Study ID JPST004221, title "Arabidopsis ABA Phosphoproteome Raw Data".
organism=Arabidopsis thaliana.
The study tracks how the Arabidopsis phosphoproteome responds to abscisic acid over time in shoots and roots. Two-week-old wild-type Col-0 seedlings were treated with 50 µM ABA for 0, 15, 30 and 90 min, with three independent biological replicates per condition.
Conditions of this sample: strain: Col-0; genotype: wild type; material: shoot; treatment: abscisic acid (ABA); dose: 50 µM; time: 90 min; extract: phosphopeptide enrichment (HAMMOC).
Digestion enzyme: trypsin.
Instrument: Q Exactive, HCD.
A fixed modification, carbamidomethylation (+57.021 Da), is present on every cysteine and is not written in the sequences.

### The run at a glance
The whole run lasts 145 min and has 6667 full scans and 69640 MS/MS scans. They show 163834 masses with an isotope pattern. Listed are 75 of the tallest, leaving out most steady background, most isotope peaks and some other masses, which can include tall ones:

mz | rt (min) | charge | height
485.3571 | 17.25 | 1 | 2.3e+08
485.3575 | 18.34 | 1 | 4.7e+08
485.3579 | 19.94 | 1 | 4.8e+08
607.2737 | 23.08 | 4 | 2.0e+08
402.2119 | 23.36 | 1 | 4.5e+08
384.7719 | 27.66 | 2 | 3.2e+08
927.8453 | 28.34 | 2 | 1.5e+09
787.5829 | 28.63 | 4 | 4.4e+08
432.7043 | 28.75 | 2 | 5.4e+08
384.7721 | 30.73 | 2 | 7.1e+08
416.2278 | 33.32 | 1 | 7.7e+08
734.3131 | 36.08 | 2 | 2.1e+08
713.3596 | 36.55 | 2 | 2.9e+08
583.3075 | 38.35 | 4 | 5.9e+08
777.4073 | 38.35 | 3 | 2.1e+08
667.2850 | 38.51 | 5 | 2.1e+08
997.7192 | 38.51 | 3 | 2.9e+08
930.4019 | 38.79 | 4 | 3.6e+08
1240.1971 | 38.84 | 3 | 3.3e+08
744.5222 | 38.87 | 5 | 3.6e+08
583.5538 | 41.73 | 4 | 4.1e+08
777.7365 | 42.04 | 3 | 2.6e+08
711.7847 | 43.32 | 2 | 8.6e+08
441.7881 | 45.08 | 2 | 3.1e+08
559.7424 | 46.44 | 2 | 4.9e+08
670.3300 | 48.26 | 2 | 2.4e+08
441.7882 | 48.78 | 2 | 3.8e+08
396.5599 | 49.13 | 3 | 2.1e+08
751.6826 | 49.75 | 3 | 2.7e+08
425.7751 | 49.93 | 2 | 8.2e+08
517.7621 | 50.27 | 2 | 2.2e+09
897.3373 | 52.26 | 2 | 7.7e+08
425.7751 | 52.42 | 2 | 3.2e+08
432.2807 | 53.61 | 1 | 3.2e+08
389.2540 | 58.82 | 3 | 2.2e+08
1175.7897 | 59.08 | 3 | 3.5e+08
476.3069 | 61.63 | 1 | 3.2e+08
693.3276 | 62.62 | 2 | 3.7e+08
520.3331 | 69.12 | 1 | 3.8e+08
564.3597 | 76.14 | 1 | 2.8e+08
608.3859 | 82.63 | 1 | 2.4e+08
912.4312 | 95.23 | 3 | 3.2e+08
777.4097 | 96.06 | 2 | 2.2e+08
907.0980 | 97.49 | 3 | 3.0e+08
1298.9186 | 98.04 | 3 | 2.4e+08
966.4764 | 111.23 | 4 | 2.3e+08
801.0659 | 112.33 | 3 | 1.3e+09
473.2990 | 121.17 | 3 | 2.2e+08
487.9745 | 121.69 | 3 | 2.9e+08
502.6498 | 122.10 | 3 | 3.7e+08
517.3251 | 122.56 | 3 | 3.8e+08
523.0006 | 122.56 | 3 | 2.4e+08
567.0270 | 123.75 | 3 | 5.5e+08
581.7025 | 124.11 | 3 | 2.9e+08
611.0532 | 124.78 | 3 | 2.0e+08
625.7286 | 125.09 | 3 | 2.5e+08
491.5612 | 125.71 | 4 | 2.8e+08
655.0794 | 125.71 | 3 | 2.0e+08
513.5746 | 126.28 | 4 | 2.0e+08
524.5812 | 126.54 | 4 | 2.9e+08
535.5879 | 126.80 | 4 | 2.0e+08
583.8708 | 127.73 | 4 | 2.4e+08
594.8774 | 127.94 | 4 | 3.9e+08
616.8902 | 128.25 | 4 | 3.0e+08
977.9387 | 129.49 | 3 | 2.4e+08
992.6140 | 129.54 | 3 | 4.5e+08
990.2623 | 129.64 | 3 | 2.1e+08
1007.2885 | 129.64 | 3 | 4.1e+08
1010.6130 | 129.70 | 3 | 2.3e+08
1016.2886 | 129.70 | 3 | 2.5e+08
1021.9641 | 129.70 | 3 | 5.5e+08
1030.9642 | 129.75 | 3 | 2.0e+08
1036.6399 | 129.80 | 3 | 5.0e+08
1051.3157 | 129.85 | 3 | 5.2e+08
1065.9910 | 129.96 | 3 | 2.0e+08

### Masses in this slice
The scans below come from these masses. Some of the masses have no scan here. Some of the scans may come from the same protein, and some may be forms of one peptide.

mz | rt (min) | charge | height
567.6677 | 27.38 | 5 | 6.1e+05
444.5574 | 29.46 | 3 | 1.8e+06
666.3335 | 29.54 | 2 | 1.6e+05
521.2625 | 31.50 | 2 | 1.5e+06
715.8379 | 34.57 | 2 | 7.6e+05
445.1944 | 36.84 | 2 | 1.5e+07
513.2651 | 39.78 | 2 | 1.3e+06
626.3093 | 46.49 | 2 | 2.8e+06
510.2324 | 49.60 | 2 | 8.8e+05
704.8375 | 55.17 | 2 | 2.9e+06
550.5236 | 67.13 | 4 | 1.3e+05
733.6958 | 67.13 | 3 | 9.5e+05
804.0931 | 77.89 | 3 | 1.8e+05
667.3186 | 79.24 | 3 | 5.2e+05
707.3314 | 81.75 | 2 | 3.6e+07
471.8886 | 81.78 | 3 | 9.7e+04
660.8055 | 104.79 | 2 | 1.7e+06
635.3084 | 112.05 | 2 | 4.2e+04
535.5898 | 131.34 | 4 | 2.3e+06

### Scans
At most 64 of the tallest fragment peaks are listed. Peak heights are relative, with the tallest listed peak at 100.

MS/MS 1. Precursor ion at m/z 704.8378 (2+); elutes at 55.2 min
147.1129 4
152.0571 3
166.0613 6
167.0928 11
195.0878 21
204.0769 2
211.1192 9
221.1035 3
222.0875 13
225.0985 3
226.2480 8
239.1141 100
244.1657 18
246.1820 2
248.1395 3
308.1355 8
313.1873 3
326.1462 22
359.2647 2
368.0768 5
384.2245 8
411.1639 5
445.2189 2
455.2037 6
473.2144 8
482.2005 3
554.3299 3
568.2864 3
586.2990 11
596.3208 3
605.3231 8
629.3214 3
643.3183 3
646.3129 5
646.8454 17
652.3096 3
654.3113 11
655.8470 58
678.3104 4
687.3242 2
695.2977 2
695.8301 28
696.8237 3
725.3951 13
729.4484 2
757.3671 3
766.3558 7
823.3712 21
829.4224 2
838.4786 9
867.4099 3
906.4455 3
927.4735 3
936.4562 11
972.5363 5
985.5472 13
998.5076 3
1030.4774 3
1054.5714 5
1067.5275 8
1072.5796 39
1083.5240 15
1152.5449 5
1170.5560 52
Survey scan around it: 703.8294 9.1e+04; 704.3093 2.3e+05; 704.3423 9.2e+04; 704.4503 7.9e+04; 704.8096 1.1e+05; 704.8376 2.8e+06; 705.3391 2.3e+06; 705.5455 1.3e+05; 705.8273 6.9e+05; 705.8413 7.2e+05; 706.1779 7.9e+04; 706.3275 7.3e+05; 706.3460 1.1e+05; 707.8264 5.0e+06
Fragment assignments:
239.1141  b2
655.8470  parent-H3PO4 2+
1170.5560  y11
1072.5796  y11-H3PO4
695.8301  parent-H2O 2+
326.1462  b3
823.3712  y8
244.1657  y2
1083.5240  y10
725.3951  y8-H3PO4
985.5472  y10-H3PO4
654.3113  y12 2+
936.4562  y9
586.2990  b5
211.1192  a2
838.4786  y9-H3PO4
1067.5275  b11-H3PO4
384.2245  y4-H3PO4
605.3231  y12-H3PO4 2+
308.1355  b3-H2O
473.2144  b4
766.3558  y7
455.2037  b4-H2O
411.1639  y3
1152.5449  y11-H2O
147.1129  y1
313.1873  y3-H3PO4
221.1035  b2-H2O
568.2864  b5-H2O
225.0985  int(HS)
652.3096  y6
998.5076  b10
554.3299  y6-H3PO4
927.4735  b9
482.2005  y4
643.3183  b6
757.3671  b7
445.2189  a4
Peptide: THSFLGNGIAS[Phospho]PK
ID confidence: 0.99

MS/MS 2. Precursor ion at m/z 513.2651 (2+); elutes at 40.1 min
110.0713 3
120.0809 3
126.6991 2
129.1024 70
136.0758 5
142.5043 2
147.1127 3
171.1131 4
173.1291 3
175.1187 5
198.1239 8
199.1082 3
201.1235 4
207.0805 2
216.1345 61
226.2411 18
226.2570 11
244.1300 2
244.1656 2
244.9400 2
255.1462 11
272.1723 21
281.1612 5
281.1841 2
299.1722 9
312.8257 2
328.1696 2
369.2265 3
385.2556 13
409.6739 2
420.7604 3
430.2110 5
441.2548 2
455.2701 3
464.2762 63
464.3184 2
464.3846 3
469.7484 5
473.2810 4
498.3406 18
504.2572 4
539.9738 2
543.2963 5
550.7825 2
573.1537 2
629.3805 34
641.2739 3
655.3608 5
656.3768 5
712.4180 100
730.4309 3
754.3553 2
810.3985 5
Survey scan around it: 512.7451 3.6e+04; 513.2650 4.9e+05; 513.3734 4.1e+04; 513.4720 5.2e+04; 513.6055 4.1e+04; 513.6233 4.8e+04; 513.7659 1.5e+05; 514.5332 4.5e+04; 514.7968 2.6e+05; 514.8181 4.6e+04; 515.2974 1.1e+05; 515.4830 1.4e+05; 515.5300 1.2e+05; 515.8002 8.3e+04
Fragment assignments:
712.4180  y6-H3PO4
464.2762  parent-H3PO4 2+
216.1345  b2
629.3805  y5
272.1723  y2
498.3406  y4
385.2556  y3
255.1462  y2-NH3
299.1722  b3-H3PO4
198.1239  b2-H2O
175.1187  y1
656.3768  b6-H3PO4
469.7484  y7 2+
810.3985  y6
543.2963  b5-H3PO4
430.2110  b4-H3PO4
504.2572  parent-H2O 2+
420.7604  y7-H3PO4 2+
199.1082  b2-NH3
455.2701  int(MLLP)
641.2739  b5
754.3553  b6
Peptide: SKT[Phospho]MLLPR
ID confidence: 0.99

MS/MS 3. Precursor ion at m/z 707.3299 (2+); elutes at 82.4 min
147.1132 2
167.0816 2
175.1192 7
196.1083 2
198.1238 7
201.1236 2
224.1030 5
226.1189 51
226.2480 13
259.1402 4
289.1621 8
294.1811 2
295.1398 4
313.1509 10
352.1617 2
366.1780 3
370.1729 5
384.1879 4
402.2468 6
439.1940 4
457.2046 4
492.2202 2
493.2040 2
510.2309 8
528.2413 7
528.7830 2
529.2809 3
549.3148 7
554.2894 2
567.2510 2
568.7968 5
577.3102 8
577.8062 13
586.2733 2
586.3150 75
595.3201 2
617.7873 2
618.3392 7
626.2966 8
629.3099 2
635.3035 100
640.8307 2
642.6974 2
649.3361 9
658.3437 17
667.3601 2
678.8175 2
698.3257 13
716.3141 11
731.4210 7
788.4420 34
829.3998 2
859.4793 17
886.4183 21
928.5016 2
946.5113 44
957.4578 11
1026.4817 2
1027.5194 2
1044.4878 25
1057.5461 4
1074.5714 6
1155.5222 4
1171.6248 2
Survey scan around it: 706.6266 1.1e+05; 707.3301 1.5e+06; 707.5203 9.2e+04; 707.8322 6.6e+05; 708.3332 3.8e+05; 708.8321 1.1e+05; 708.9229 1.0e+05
Fragment assignments:
635.3035  y11 2+
586.3150  y11-H3PO4 2+
226.1189  int(PQ)
946.5113  y9-H3PO4
788.4420  y7-H3PO4
1044.4878  y9
886.4183  y7
859.4793  y8-H3PO4
658.3437  parent-H3PO4 2+
698.3257  parent-H2O 2+
716.3141  y5
957.4578  y8
313.1509  int(SPQ)
289.1621  y2
510.2309  b6-H2O
626.2966  y11-H2O 2+
175.1192  y1
618.3392  y5-H3PO4
198.1238  int(PQ-CO)
731.4210  y6-H3PO4
549.3148  y4
528.2413  b6
1074.5714  y10-H3PO4
402.2468  y3
224.1030  b3-H2O
370.1729  b4
384.1879  int(PQSA)
1155.5222  y10-NH3
457.2046  b5
295.1398  int(SPQ-H2O)
439.1940  b5-H2O
1171.6248  y11-H3PO4
829.3998  y6
678.8175  y12 2+
1027.5194  b11-H3PO4
567.2510  b7-H2O
1026.4817  y9-H2O
352.1617  b4-H2O
Peptide: GSPQSAGLS[Phospho]FLNR
ID confidence: 0.99

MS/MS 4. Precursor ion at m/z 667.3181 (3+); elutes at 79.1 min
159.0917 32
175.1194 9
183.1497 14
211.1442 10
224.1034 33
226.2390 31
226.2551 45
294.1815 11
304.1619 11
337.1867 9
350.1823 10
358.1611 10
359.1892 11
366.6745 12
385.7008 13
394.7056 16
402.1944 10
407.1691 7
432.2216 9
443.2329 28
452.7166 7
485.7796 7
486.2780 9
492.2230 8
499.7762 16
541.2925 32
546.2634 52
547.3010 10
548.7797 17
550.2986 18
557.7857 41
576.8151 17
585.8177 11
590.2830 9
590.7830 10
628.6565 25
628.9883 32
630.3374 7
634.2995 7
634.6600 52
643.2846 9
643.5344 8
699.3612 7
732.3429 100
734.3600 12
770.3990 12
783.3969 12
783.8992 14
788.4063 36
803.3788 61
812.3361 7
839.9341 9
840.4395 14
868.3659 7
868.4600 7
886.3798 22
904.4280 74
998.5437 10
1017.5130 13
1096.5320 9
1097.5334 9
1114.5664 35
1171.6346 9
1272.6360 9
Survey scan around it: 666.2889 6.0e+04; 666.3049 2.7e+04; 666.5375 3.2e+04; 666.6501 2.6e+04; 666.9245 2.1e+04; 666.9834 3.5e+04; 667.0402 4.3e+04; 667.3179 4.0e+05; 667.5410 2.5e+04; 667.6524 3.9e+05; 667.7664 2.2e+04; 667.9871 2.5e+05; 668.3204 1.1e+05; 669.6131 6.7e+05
Fragment assignments:
732.3429  y5
904.4280  y7
803.3788  y6
546.2634  y4
634.6600  parent-H3PO4 3+
557.7857  y9 2+
788.4063  b9-H3PO4
1114.5664  y9
224.1034  b3-H3PO4
159.0917  Imm-W
443.2329  b10-H3PO4 2+
886.3798  b9
550.2986  b12-H3PO4 2+
548.7797  y9-H2O 2+
394.7056  b9-H3PO4 2+
499.7762  b11-H3PO4 2+
783.8992  y14 2+ isotope
840.4395  y15 2+ isotope
183.1497  int(PL-CO)
1017.5130  y8
366.6745  y5 2+
783.3969  y14 2+
304.1619  y2
359.1892  b8-H3PO4 2+
585.8177  b13-H3PO4 2+
402.1944  y6 2+
211.1442  int(PL)
590.7830  b12-H2O 2+ isotope
998.5437  b11-H3PO4
358.1611  y5-NH3 2+
337.1867  b4-H3PO4
432.2216  y3
175.1194  y1
1097.5334  y9-NH3
839.9341  y15 2+
590.2830  b12-H2O 2+
1272.6360  y11
492.2230  b10 2+
452.7166  y7 2+
868.3659  b9-H2O
630.3374  b7-H3PO4
Peptide: S[Phospho]PGLVGHSAPLTAWNQER
ID confidence: 0.99

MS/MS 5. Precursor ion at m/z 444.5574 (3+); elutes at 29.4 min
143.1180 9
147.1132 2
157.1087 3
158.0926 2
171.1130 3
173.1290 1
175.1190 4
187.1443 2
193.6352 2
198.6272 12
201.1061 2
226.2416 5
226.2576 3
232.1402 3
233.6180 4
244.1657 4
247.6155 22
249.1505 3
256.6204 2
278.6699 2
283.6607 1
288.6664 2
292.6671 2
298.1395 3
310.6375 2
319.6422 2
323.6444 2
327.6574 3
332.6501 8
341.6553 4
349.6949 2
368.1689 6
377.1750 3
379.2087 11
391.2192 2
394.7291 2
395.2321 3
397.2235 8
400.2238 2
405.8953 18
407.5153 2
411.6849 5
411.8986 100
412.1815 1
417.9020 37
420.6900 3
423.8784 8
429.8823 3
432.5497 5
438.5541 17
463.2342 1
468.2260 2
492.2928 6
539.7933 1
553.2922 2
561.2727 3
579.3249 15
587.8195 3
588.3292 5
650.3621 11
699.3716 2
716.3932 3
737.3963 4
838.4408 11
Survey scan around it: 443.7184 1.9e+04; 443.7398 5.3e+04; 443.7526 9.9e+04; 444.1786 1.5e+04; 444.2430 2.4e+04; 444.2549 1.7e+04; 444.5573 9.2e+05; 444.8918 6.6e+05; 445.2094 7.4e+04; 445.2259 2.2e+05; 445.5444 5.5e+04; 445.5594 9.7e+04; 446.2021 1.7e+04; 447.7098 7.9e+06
Fragment assignments:
411.8986  parent-H3PO4 3+
247.6155  b3 2+
438.5541  parent-H2O 3+
579.3249  y5
198.6272  b3-H3PO4 2+
379.2087  y3
650.3621  y6
838.4408  y8
332.6501  b5-H2O 2+
492.2928  y4
368.1689  b6-H2O 2+
411.6849  b7-H2O 2+
737.3963  y7
341.6553  b5 2+
175.1190  y1
249.1505  b4-H3PO4 2+
232.1402  y2
157.1087  b2 2+
377.1750  b6 2+
420.6900  b7 2+
298.1395  b4 2+
292.6671  b5-H3PO4 2+
468.2260  b8-H2O 2+
158.0926  y1-NH3
Peptide: RRT[Phospho]TSASLFGR
ID confidence: 0.98

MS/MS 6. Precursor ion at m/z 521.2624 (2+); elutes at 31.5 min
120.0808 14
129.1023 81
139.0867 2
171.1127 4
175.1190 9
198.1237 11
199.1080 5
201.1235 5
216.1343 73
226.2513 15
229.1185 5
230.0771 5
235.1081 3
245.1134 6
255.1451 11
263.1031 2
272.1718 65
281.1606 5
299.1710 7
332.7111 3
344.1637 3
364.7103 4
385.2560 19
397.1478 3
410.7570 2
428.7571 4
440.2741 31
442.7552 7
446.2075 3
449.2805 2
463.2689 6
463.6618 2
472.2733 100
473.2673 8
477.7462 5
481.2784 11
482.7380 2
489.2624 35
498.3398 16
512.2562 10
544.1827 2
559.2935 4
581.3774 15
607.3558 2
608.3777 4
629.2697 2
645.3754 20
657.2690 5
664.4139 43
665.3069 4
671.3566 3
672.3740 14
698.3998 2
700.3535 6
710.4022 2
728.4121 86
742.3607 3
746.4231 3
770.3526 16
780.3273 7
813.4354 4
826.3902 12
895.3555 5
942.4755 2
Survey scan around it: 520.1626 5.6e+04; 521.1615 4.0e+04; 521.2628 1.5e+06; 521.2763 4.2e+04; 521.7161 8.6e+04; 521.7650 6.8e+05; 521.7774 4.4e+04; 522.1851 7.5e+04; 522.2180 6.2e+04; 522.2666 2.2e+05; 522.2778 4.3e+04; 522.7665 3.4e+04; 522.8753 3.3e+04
Compared with scan 2, this peptide measures about 15.99 Da heavier. Shared peaks include that scan's b2, y1, y2, y3 and y4. Moved by the same mass, divided by the ion's charge: scan 2's b5 to 657.2690, b6 to 770.3526, y5 to 645.3754, y6 to 826.3902, y7 2+ to 477.7462.
Fragment assignments:
472.2733  parent-H3PO4 2+
728.4121  y6-H3PO4
216.1343  b2
272.1718  y2
489.2624  parent-CH4SO 2+
645.3754  y5
385.2560  y3
770.3526  b6
498.3398  y4
581.3774  y5-CH4SO
672.3740  b6-H3PO4
826.3902  y6
255.1451  y2-NH3
198.1237  b2-H2O
512.2562  parent-H2O 2+
175.1190  y1
299.1710  b3-H3PO4
477.7462  y7 2+
199.1080  b2-NH3
657.2690  b5
364.7103  y6-H3PO4 2+
428.7571  y7-H3PO4 2+
559.2935  b5-H3PO4
446.2075  b4-H3PO4
397.1478  b3
742.3607  a6
544.1827  b4
629.2697  a5
Peptide: SKT[Phospho]M[Oxidation]LLPR
ID confidence: 0.99

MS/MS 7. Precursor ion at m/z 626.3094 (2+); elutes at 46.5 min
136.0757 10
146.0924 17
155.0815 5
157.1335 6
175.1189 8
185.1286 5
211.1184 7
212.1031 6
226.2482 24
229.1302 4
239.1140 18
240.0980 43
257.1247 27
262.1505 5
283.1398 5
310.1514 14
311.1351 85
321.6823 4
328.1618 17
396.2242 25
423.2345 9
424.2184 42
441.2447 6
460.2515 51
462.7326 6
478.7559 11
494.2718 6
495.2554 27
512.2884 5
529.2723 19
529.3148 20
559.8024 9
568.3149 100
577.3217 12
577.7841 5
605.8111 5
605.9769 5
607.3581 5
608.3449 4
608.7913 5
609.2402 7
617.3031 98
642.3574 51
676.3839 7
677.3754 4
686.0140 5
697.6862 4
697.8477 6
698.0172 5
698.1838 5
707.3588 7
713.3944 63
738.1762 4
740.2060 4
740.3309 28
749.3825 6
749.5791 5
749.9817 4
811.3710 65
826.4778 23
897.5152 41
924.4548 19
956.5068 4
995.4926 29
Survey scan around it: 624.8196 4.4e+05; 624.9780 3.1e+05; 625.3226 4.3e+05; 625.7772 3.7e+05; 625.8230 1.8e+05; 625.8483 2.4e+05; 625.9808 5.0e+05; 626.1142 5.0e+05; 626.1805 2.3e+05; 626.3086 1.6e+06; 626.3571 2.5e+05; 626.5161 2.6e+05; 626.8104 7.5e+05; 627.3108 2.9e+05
Fragment assignments:
617.3031  parent-H2O 2+
311.1351  b3-NH3
811.3710  y7
713.3944  y7-H3PO4
642.3574  y6-H3PO4
460.2515  y4
240.0980  b2-NH3
424.2184  b4-NH3
897.5152  y9-H3PO4
995.4926  y9
740.3309  y6
495.2554  b5-NH3
257.1247  b2
826.4778  y8-H3PO4
924.4548  y8
529.2723  y5-H3PO4
239.1140  b2-H2O
328.1618  b3
310.1514  b3-H2O
577.3217  parent-H3PO4 2+
423.2345  b4-H2O
175.1189  y1
609.2402  y5-H2O
157.1335  int(AL-CO)
494.2718  b5-H2O
441.2447  b4
462.7326  y8 2+
607.3581  b6-H2O
185.1286  int(AL)
262.1505  y2
512.2884  b5
608.3449  b6-NH3
229.1302  a2
321.6823  y6-H3PO4 2+
Peptide: QQALAIS[Phospho]PTSR
ID confidence: 0.99

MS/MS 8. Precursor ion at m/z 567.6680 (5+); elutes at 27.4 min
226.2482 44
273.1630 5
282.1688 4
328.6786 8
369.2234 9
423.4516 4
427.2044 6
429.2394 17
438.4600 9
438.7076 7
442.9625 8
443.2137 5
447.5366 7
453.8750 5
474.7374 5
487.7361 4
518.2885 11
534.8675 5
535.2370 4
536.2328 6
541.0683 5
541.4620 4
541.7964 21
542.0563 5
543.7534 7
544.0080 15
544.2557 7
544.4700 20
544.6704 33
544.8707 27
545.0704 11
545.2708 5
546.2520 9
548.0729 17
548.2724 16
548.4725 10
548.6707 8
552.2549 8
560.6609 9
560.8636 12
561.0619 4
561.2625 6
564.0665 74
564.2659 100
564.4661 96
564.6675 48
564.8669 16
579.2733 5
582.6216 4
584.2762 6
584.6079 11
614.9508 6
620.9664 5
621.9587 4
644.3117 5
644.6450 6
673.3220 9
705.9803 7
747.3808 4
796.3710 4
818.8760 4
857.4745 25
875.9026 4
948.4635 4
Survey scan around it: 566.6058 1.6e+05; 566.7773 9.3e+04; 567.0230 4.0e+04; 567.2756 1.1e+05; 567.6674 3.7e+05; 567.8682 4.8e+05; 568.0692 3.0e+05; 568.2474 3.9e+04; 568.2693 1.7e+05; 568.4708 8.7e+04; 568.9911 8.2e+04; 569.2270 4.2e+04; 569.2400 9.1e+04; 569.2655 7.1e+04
Fragment assignments:
564.2659  parent-NH3 5+
564.4661  parent-NH3 5+ isotope
564.0665  parent-H2O 5+
564.6675  parent-NH3 5+ 2nd isotope
857.4745  y7
541.7964  y9 2+
429.2394  y7 2+
548.0729  parent-H3PO4 5+
548.2724  parent-H3PO4 5+ isotope
564.8669  parent-NH3 5+ 3rd isotope
548.4725  parent-H3PO4 5+ 2nd isotope
548.6707  parent-H3PO4 5+ 3rd isotope
705.9803  y19 3+
614.9508  y16 3+
747.3808  y13-H3PO4 2+
796.3710  y13 2+
487.7361  b9-H2O 2+
Peptide: EHKPVQSAN[Deamidated]GGHDVQS[Phospho]PQPNKELEK
ID confidence: 0.25

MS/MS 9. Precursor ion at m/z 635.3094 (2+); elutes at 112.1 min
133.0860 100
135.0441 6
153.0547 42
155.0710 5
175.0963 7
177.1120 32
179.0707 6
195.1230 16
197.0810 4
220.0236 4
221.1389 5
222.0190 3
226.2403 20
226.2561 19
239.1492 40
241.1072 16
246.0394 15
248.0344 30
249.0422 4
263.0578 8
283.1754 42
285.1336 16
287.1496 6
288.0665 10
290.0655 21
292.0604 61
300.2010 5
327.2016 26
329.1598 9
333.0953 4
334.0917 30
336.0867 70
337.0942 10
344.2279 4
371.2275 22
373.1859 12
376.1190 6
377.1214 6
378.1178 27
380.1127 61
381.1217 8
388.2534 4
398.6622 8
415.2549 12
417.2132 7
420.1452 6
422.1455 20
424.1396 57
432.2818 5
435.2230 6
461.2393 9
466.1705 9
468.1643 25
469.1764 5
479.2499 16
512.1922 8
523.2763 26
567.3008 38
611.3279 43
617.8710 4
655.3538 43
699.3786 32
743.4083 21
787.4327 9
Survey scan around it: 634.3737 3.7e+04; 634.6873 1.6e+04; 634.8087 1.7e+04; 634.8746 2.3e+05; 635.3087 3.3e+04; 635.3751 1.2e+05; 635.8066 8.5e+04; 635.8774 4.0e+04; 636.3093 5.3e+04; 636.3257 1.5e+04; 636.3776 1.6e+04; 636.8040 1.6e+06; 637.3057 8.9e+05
Fragment assignments: none
Peptide: unknown

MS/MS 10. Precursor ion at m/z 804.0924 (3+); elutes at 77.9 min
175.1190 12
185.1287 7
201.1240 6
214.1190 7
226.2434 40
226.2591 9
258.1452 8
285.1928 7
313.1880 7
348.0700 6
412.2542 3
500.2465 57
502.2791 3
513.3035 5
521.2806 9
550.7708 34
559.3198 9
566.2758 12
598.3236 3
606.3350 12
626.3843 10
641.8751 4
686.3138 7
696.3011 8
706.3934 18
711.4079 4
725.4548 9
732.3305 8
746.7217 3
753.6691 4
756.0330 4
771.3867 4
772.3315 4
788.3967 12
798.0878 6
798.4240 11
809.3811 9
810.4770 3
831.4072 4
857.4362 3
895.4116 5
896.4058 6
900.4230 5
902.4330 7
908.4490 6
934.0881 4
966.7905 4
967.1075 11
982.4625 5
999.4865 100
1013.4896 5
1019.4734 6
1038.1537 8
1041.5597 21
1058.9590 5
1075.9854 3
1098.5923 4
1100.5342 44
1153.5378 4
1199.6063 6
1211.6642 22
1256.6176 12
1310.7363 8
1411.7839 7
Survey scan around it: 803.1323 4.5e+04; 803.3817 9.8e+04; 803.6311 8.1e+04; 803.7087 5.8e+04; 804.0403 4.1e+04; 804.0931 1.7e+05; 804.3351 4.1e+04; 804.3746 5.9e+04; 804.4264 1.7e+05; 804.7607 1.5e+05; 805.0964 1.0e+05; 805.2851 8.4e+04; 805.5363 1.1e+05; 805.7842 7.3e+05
Fragment assignments:
999.4865  y9
500.2465  y9 2+
1100.5342  y10
550.7708  y10 2+
1211.6642  b12
1041.5597  b10
706.3934  b14 2+
788.3967  y7
175.1190  y1
1256.6176  y12
606.3350  b12 2+
798.4240  parent-H2O 3+ isotope
626.3843  b6
521.2806  b10 2+
725.4548  b7
559.3198  y5
1310.7363  b13
258.1452  int(EK)
185.1287  b2
902.4330  y8
214.1190  int(VN)
1411.7839  b14
798.0878  parent-H2O 3+
1199.6063  y11
201.1240  int(VT)
513.3035  b5
982.4625  y9-NH3
Peptide: AIEKAIVNSDLGVTPNNDGDVIR
ID confidence: 0.99

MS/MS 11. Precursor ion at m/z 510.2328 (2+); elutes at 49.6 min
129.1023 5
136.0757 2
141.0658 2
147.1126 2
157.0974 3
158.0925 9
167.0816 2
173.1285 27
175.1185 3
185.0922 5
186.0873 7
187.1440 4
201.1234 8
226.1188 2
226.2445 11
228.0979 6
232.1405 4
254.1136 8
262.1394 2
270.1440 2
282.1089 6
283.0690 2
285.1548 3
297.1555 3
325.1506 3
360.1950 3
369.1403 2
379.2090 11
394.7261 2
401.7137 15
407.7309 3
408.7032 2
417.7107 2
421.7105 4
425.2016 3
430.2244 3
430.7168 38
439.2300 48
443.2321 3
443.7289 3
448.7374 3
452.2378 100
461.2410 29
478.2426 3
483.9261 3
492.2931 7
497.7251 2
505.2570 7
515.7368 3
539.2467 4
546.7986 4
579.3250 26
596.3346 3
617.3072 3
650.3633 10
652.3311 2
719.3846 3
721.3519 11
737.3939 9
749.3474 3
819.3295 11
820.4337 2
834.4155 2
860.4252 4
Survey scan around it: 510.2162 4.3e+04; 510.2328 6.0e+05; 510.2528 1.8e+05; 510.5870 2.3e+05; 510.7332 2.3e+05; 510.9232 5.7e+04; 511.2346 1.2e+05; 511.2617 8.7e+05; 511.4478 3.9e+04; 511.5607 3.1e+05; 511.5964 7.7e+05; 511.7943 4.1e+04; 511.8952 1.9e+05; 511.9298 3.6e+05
Relative to scan 5, this peptide measures about 312.20 Da lighter. The peaks in common include scan 5's y1, y2, y3, y4, y5, y6 and y7.
Fragment assignments:
461.2410  parent-H3PO4 2+
579.3250  y5
379.2090  y3
650.3633  y6
737.3939  y7
158.0925  y1-NH3
492.2931  y4
185.0922  b2-H3PO4
232.1405  y2
360.1950  y7-H2O 2+
719.3846  y7-H2O
175.1185  y1
820.4337  y8-H3PO4
283.0690  b2
Peptide: TT[Phospho]SASLFGR
ID confidence: 0.65
Other possibilities: T[Phospho]TSASLFGR (0.35)

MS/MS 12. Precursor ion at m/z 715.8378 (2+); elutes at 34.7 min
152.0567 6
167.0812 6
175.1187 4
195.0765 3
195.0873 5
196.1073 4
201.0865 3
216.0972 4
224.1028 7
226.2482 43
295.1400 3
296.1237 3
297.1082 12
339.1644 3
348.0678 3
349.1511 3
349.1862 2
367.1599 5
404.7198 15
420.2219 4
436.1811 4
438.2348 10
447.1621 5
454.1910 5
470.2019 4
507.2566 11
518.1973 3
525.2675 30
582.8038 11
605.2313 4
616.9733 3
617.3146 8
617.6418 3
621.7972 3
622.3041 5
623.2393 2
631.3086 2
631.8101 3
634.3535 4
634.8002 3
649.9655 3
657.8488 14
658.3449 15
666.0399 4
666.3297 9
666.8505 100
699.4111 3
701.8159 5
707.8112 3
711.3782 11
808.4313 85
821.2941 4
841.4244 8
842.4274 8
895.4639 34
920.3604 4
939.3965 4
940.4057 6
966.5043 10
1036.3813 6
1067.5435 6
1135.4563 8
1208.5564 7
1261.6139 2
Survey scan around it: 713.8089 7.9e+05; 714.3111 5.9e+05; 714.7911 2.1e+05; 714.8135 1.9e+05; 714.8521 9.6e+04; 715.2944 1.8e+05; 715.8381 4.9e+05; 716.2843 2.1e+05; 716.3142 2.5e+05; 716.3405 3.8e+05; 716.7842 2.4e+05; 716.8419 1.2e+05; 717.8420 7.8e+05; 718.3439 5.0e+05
Fragment assignments:
666.8505  parent-H3PO4 2+
808.4313  y8
895.4639  y9
525.2675  b6-H3PO4
404.7198  y8 2+
582.8038  y12 2+
711.3782  y7
966.5043  y10
438.2348  b5-H3PO4
617.3146  y13-H3PO4 2+
1067.5435  y11
447.1621  b4-H2O
175.1187  y1
605.2313  b6-H2O
518.1973  b5-H2O
623.2393  b6
Peptide: VS[Phospho]PTASPPPASSPR
ID confidence: 0.99

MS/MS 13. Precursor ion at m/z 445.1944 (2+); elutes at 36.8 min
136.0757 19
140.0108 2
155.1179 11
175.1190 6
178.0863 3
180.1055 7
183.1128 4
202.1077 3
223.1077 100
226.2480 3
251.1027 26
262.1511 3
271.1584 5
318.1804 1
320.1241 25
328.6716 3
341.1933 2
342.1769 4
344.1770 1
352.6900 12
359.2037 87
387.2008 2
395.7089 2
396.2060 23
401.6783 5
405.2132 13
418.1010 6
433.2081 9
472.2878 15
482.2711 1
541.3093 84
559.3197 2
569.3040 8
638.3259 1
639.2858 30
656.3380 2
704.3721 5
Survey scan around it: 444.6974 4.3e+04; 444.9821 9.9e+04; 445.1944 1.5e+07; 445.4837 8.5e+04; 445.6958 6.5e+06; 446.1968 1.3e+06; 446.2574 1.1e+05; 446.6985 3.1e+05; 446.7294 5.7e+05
Fragment assignments:
223.1077  a2
359.2037  y3
541.3093  y5-H3PO4
639.2858  y5
251.1027  b2
320.1241  b3-H3PO4
396.2060  parent-H3PO4 2+
136.0757  Imm-Y
472.2878  y4
352.6900  y6-H3PO4 2+
433.2081  b4-H3PO4
175.1190  y1
418.1010  b3
271.1584  y5-H3PO4 2+
401.6783  y6 2+
704.3721  y6-H3PO4
342.1769  y3-NH3
262.1511  y2
341.1933  y3-H2O
Peptide: SYS[Phospho]IPSR
ID confidence: 0.99

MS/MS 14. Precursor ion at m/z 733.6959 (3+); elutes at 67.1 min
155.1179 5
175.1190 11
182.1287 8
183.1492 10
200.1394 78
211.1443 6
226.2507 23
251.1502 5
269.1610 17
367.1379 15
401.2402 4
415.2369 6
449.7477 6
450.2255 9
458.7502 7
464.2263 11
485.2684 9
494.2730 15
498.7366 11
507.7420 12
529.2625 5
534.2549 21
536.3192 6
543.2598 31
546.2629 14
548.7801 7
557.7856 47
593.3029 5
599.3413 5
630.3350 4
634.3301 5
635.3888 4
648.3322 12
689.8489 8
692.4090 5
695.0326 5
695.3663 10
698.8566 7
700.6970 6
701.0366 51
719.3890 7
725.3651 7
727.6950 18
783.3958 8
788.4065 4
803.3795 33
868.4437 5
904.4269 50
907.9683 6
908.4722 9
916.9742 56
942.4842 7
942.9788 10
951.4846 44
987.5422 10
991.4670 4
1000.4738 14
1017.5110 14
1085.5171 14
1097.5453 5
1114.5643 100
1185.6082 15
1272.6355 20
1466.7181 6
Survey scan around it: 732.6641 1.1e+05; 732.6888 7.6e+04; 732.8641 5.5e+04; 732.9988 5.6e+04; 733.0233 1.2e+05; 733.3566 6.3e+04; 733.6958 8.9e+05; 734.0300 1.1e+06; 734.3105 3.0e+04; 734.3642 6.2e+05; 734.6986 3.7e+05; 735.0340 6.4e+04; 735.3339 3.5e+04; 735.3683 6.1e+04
Against scan 4, this peptide measures about 199.13 Da heavier. The peaks in common include scan 4's y4, y6, y7, y8, y9, y9 2+, y11 and y14 2+. Moved by the same mass: that scan's b9 to 1085.5171 (b11 here).
Fragment assignments:
1114.5643  y9
200.1394  b2
916.9742  y17 2+
701.0366  parent-H3PO4 3+
904.4269  y7
557.7856  y9 2+
951.4846  y18-H3PO4 2+
803.3795  y6
543.2598  b11 2+
534.2549  b11-H2O 2+
1272.6355  y11
727.6950  parent-H2O 3+
269.1610  b3-H3PO4
367.1379  b3
1185.6082  y10
494.2730  b11-H3PO4 2+
1000.4738  y18 2+
1085.5171  b11
546.2629  y4
1017.5110  y8
507.7420  b10 2+
648.3322  b13 2+
464.2263  b9 2+
498.7366  b10-H2O 2+
175.1190  y1
183.1492  int(PL-CO)
987.5422  b11-H3PO4
908.4722  y17-H2O 2+ isotope
182.1287  b2-H2O
689.8489  b14-H2O 2+
783.3958  y14 2+
725.3651  b15-H2O 2+
698.8566  b14 2+
548.7801  y9-H2O 2+
458.7502  b10-H3PO4 2+
907.9683  y17-H2O 2+
211.1443  int(PL)
536.3192  b6-H3PO4
415.2369  b9-H3PO4 2+
1466.7181  y13
599.3413  b13-H3PO4 2+
1097.5453  y9-NH3
593.3029  y10 2+
868.4437  y16 2+
692.4090  b8-H3PO4
991.4670  y18-H2O 2+
635.3888  b7-H3PO4
Peptide: AKS[Phospho]PGLVGHSAPLTAWNQER
ID confidence: 0.99

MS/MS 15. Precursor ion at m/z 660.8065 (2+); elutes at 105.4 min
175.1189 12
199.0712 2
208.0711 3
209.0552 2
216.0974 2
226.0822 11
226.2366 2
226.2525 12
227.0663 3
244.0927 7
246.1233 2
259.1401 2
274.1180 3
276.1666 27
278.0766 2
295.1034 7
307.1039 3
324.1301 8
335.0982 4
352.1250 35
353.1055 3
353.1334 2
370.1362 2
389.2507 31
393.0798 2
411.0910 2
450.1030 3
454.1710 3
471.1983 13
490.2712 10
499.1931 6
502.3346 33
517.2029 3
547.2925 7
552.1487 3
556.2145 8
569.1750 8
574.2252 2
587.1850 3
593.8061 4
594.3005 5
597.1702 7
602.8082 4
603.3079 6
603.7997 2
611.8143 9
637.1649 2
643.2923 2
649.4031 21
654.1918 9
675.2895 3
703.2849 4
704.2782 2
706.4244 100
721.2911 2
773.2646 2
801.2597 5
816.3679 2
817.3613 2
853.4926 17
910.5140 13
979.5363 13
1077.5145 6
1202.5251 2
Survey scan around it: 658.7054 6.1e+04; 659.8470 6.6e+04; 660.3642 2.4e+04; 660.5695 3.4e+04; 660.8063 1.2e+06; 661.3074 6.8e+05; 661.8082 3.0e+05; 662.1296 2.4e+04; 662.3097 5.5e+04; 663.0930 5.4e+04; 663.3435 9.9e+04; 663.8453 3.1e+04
Fragment assignments:
706.4244  y6
502.3346  y4
389.2507  y3
276.1666  y2
649.4031  y5
853.4926  y7
910.5140  y8
979.5363  y9-H3PO4
175.1189  y1
226.0822  b2-H2O
490.2712  y9-H3PO4 2+
654.1918  b6-H2O
611.8143  parent-H3PO4 2+
244.0927  b2
547.2925  y10-H3PO4 2+
597.1702  b5-H2O
1077.5145  y9
801.2597  b7-H2O
450.1030  b4-H2O
517.2029  b5-H3PO4
227.0663  b2-NH3
393.0798  b3-H2O
370.1362  b4-H3PO4
411.0910  b3
721.2911  b7-H3PO4
574.2252  b6-H3PO4
216.0974  a2
259.1401  y2-NH3
Peptide: ENS[Phospho]GFGFLLTR
ID confidence: 0.99

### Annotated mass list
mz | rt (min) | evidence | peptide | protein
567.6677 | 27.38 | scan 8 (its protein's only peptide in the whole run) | EHKPVQSAN[Deamidated]GGHDVQS[Phospho]PQPNKELEK (only a guess) | TOC132, if the peptide is right (rests on one peptide)
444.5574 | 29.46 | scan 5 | RRT[Phospho]TSASLFGR | XI-K
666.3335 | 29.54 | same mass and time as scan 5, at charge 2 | RRT[Phospho]TSASLFGR | XI-K
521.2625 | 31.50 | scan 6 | SKT[Phospho]M[Oxidation]LLPR | XI-K
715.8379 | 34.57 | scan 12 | VS[Phospho]PTASPPPASSPR | Hydroxyproline-rich glycoprotein family protein (Q9LW19)
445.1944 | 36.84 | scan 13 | SYS[Phospho]IPSR | Hydroxyproline-rich glycoprotein family protein (Q9LW19)
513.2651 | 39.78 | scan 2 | SKT[Phospho]MLLPR | XI-K
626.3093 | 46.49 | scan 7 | QQALAIS[Phospho]PTSR | XI-K
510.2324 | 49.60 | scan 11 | TT[Phospho]SASLFGR (site uncertain) | XI-K
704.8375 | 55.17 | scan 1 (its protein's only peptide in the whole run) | THSFLGNGIAS[Phospho]PK | TOC132 (rests on one peptide)
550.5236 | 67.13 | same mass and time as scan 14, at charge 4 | AKS[Phospho]PGLVGHSAPLTAWNQER | Hydroxyproline-rich glycoprotein family protein (Q9LW19)
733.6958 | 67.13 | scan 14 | AKS[Phospho]PGLVGHSAPLTAWNQER | Hydroxyproline-rich glycoprotein family protein (Q9LW19)
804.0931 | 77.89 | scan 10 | AIEKAIVNSDLGVTPNNDGDVIR | RRF
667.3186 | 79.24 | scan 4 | S[Phospho]PGLVGHSAPLTAWNQER | Hydroxyproline-rich glycoprotein family protein (Q9LW19)
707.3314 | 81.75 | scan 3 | GSPQSAGLS[Phospho]FLNR | XI-K
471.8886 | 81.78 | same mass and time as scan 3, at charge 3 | GSPQSAGLS[Phospho]FLNR | XI-K
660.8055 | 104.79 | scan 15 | ENS[Phospho]GFGFLLTR | XI-K
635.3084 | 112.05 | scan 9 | no label | -
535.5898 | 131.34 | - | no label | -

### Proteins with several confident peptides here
- Scans 2, 3, 5, 6, 7, 11 and 15: 6 peptides of Myosin-17 (XI-K, F4K5J1). These scans cover residues 1050-1060, 1066-1073, 1209-1219, 1226-1238 and 1515-1525 of its 1531 residues.
- Scans 4, 12, 13 and 14: 4 peptides of Hydroxyproline-rich glycoprotein family protein (At3g26910, Q9LW19). These scans cover residues 475-488, 509-528 and 556-562 of its 621 residues.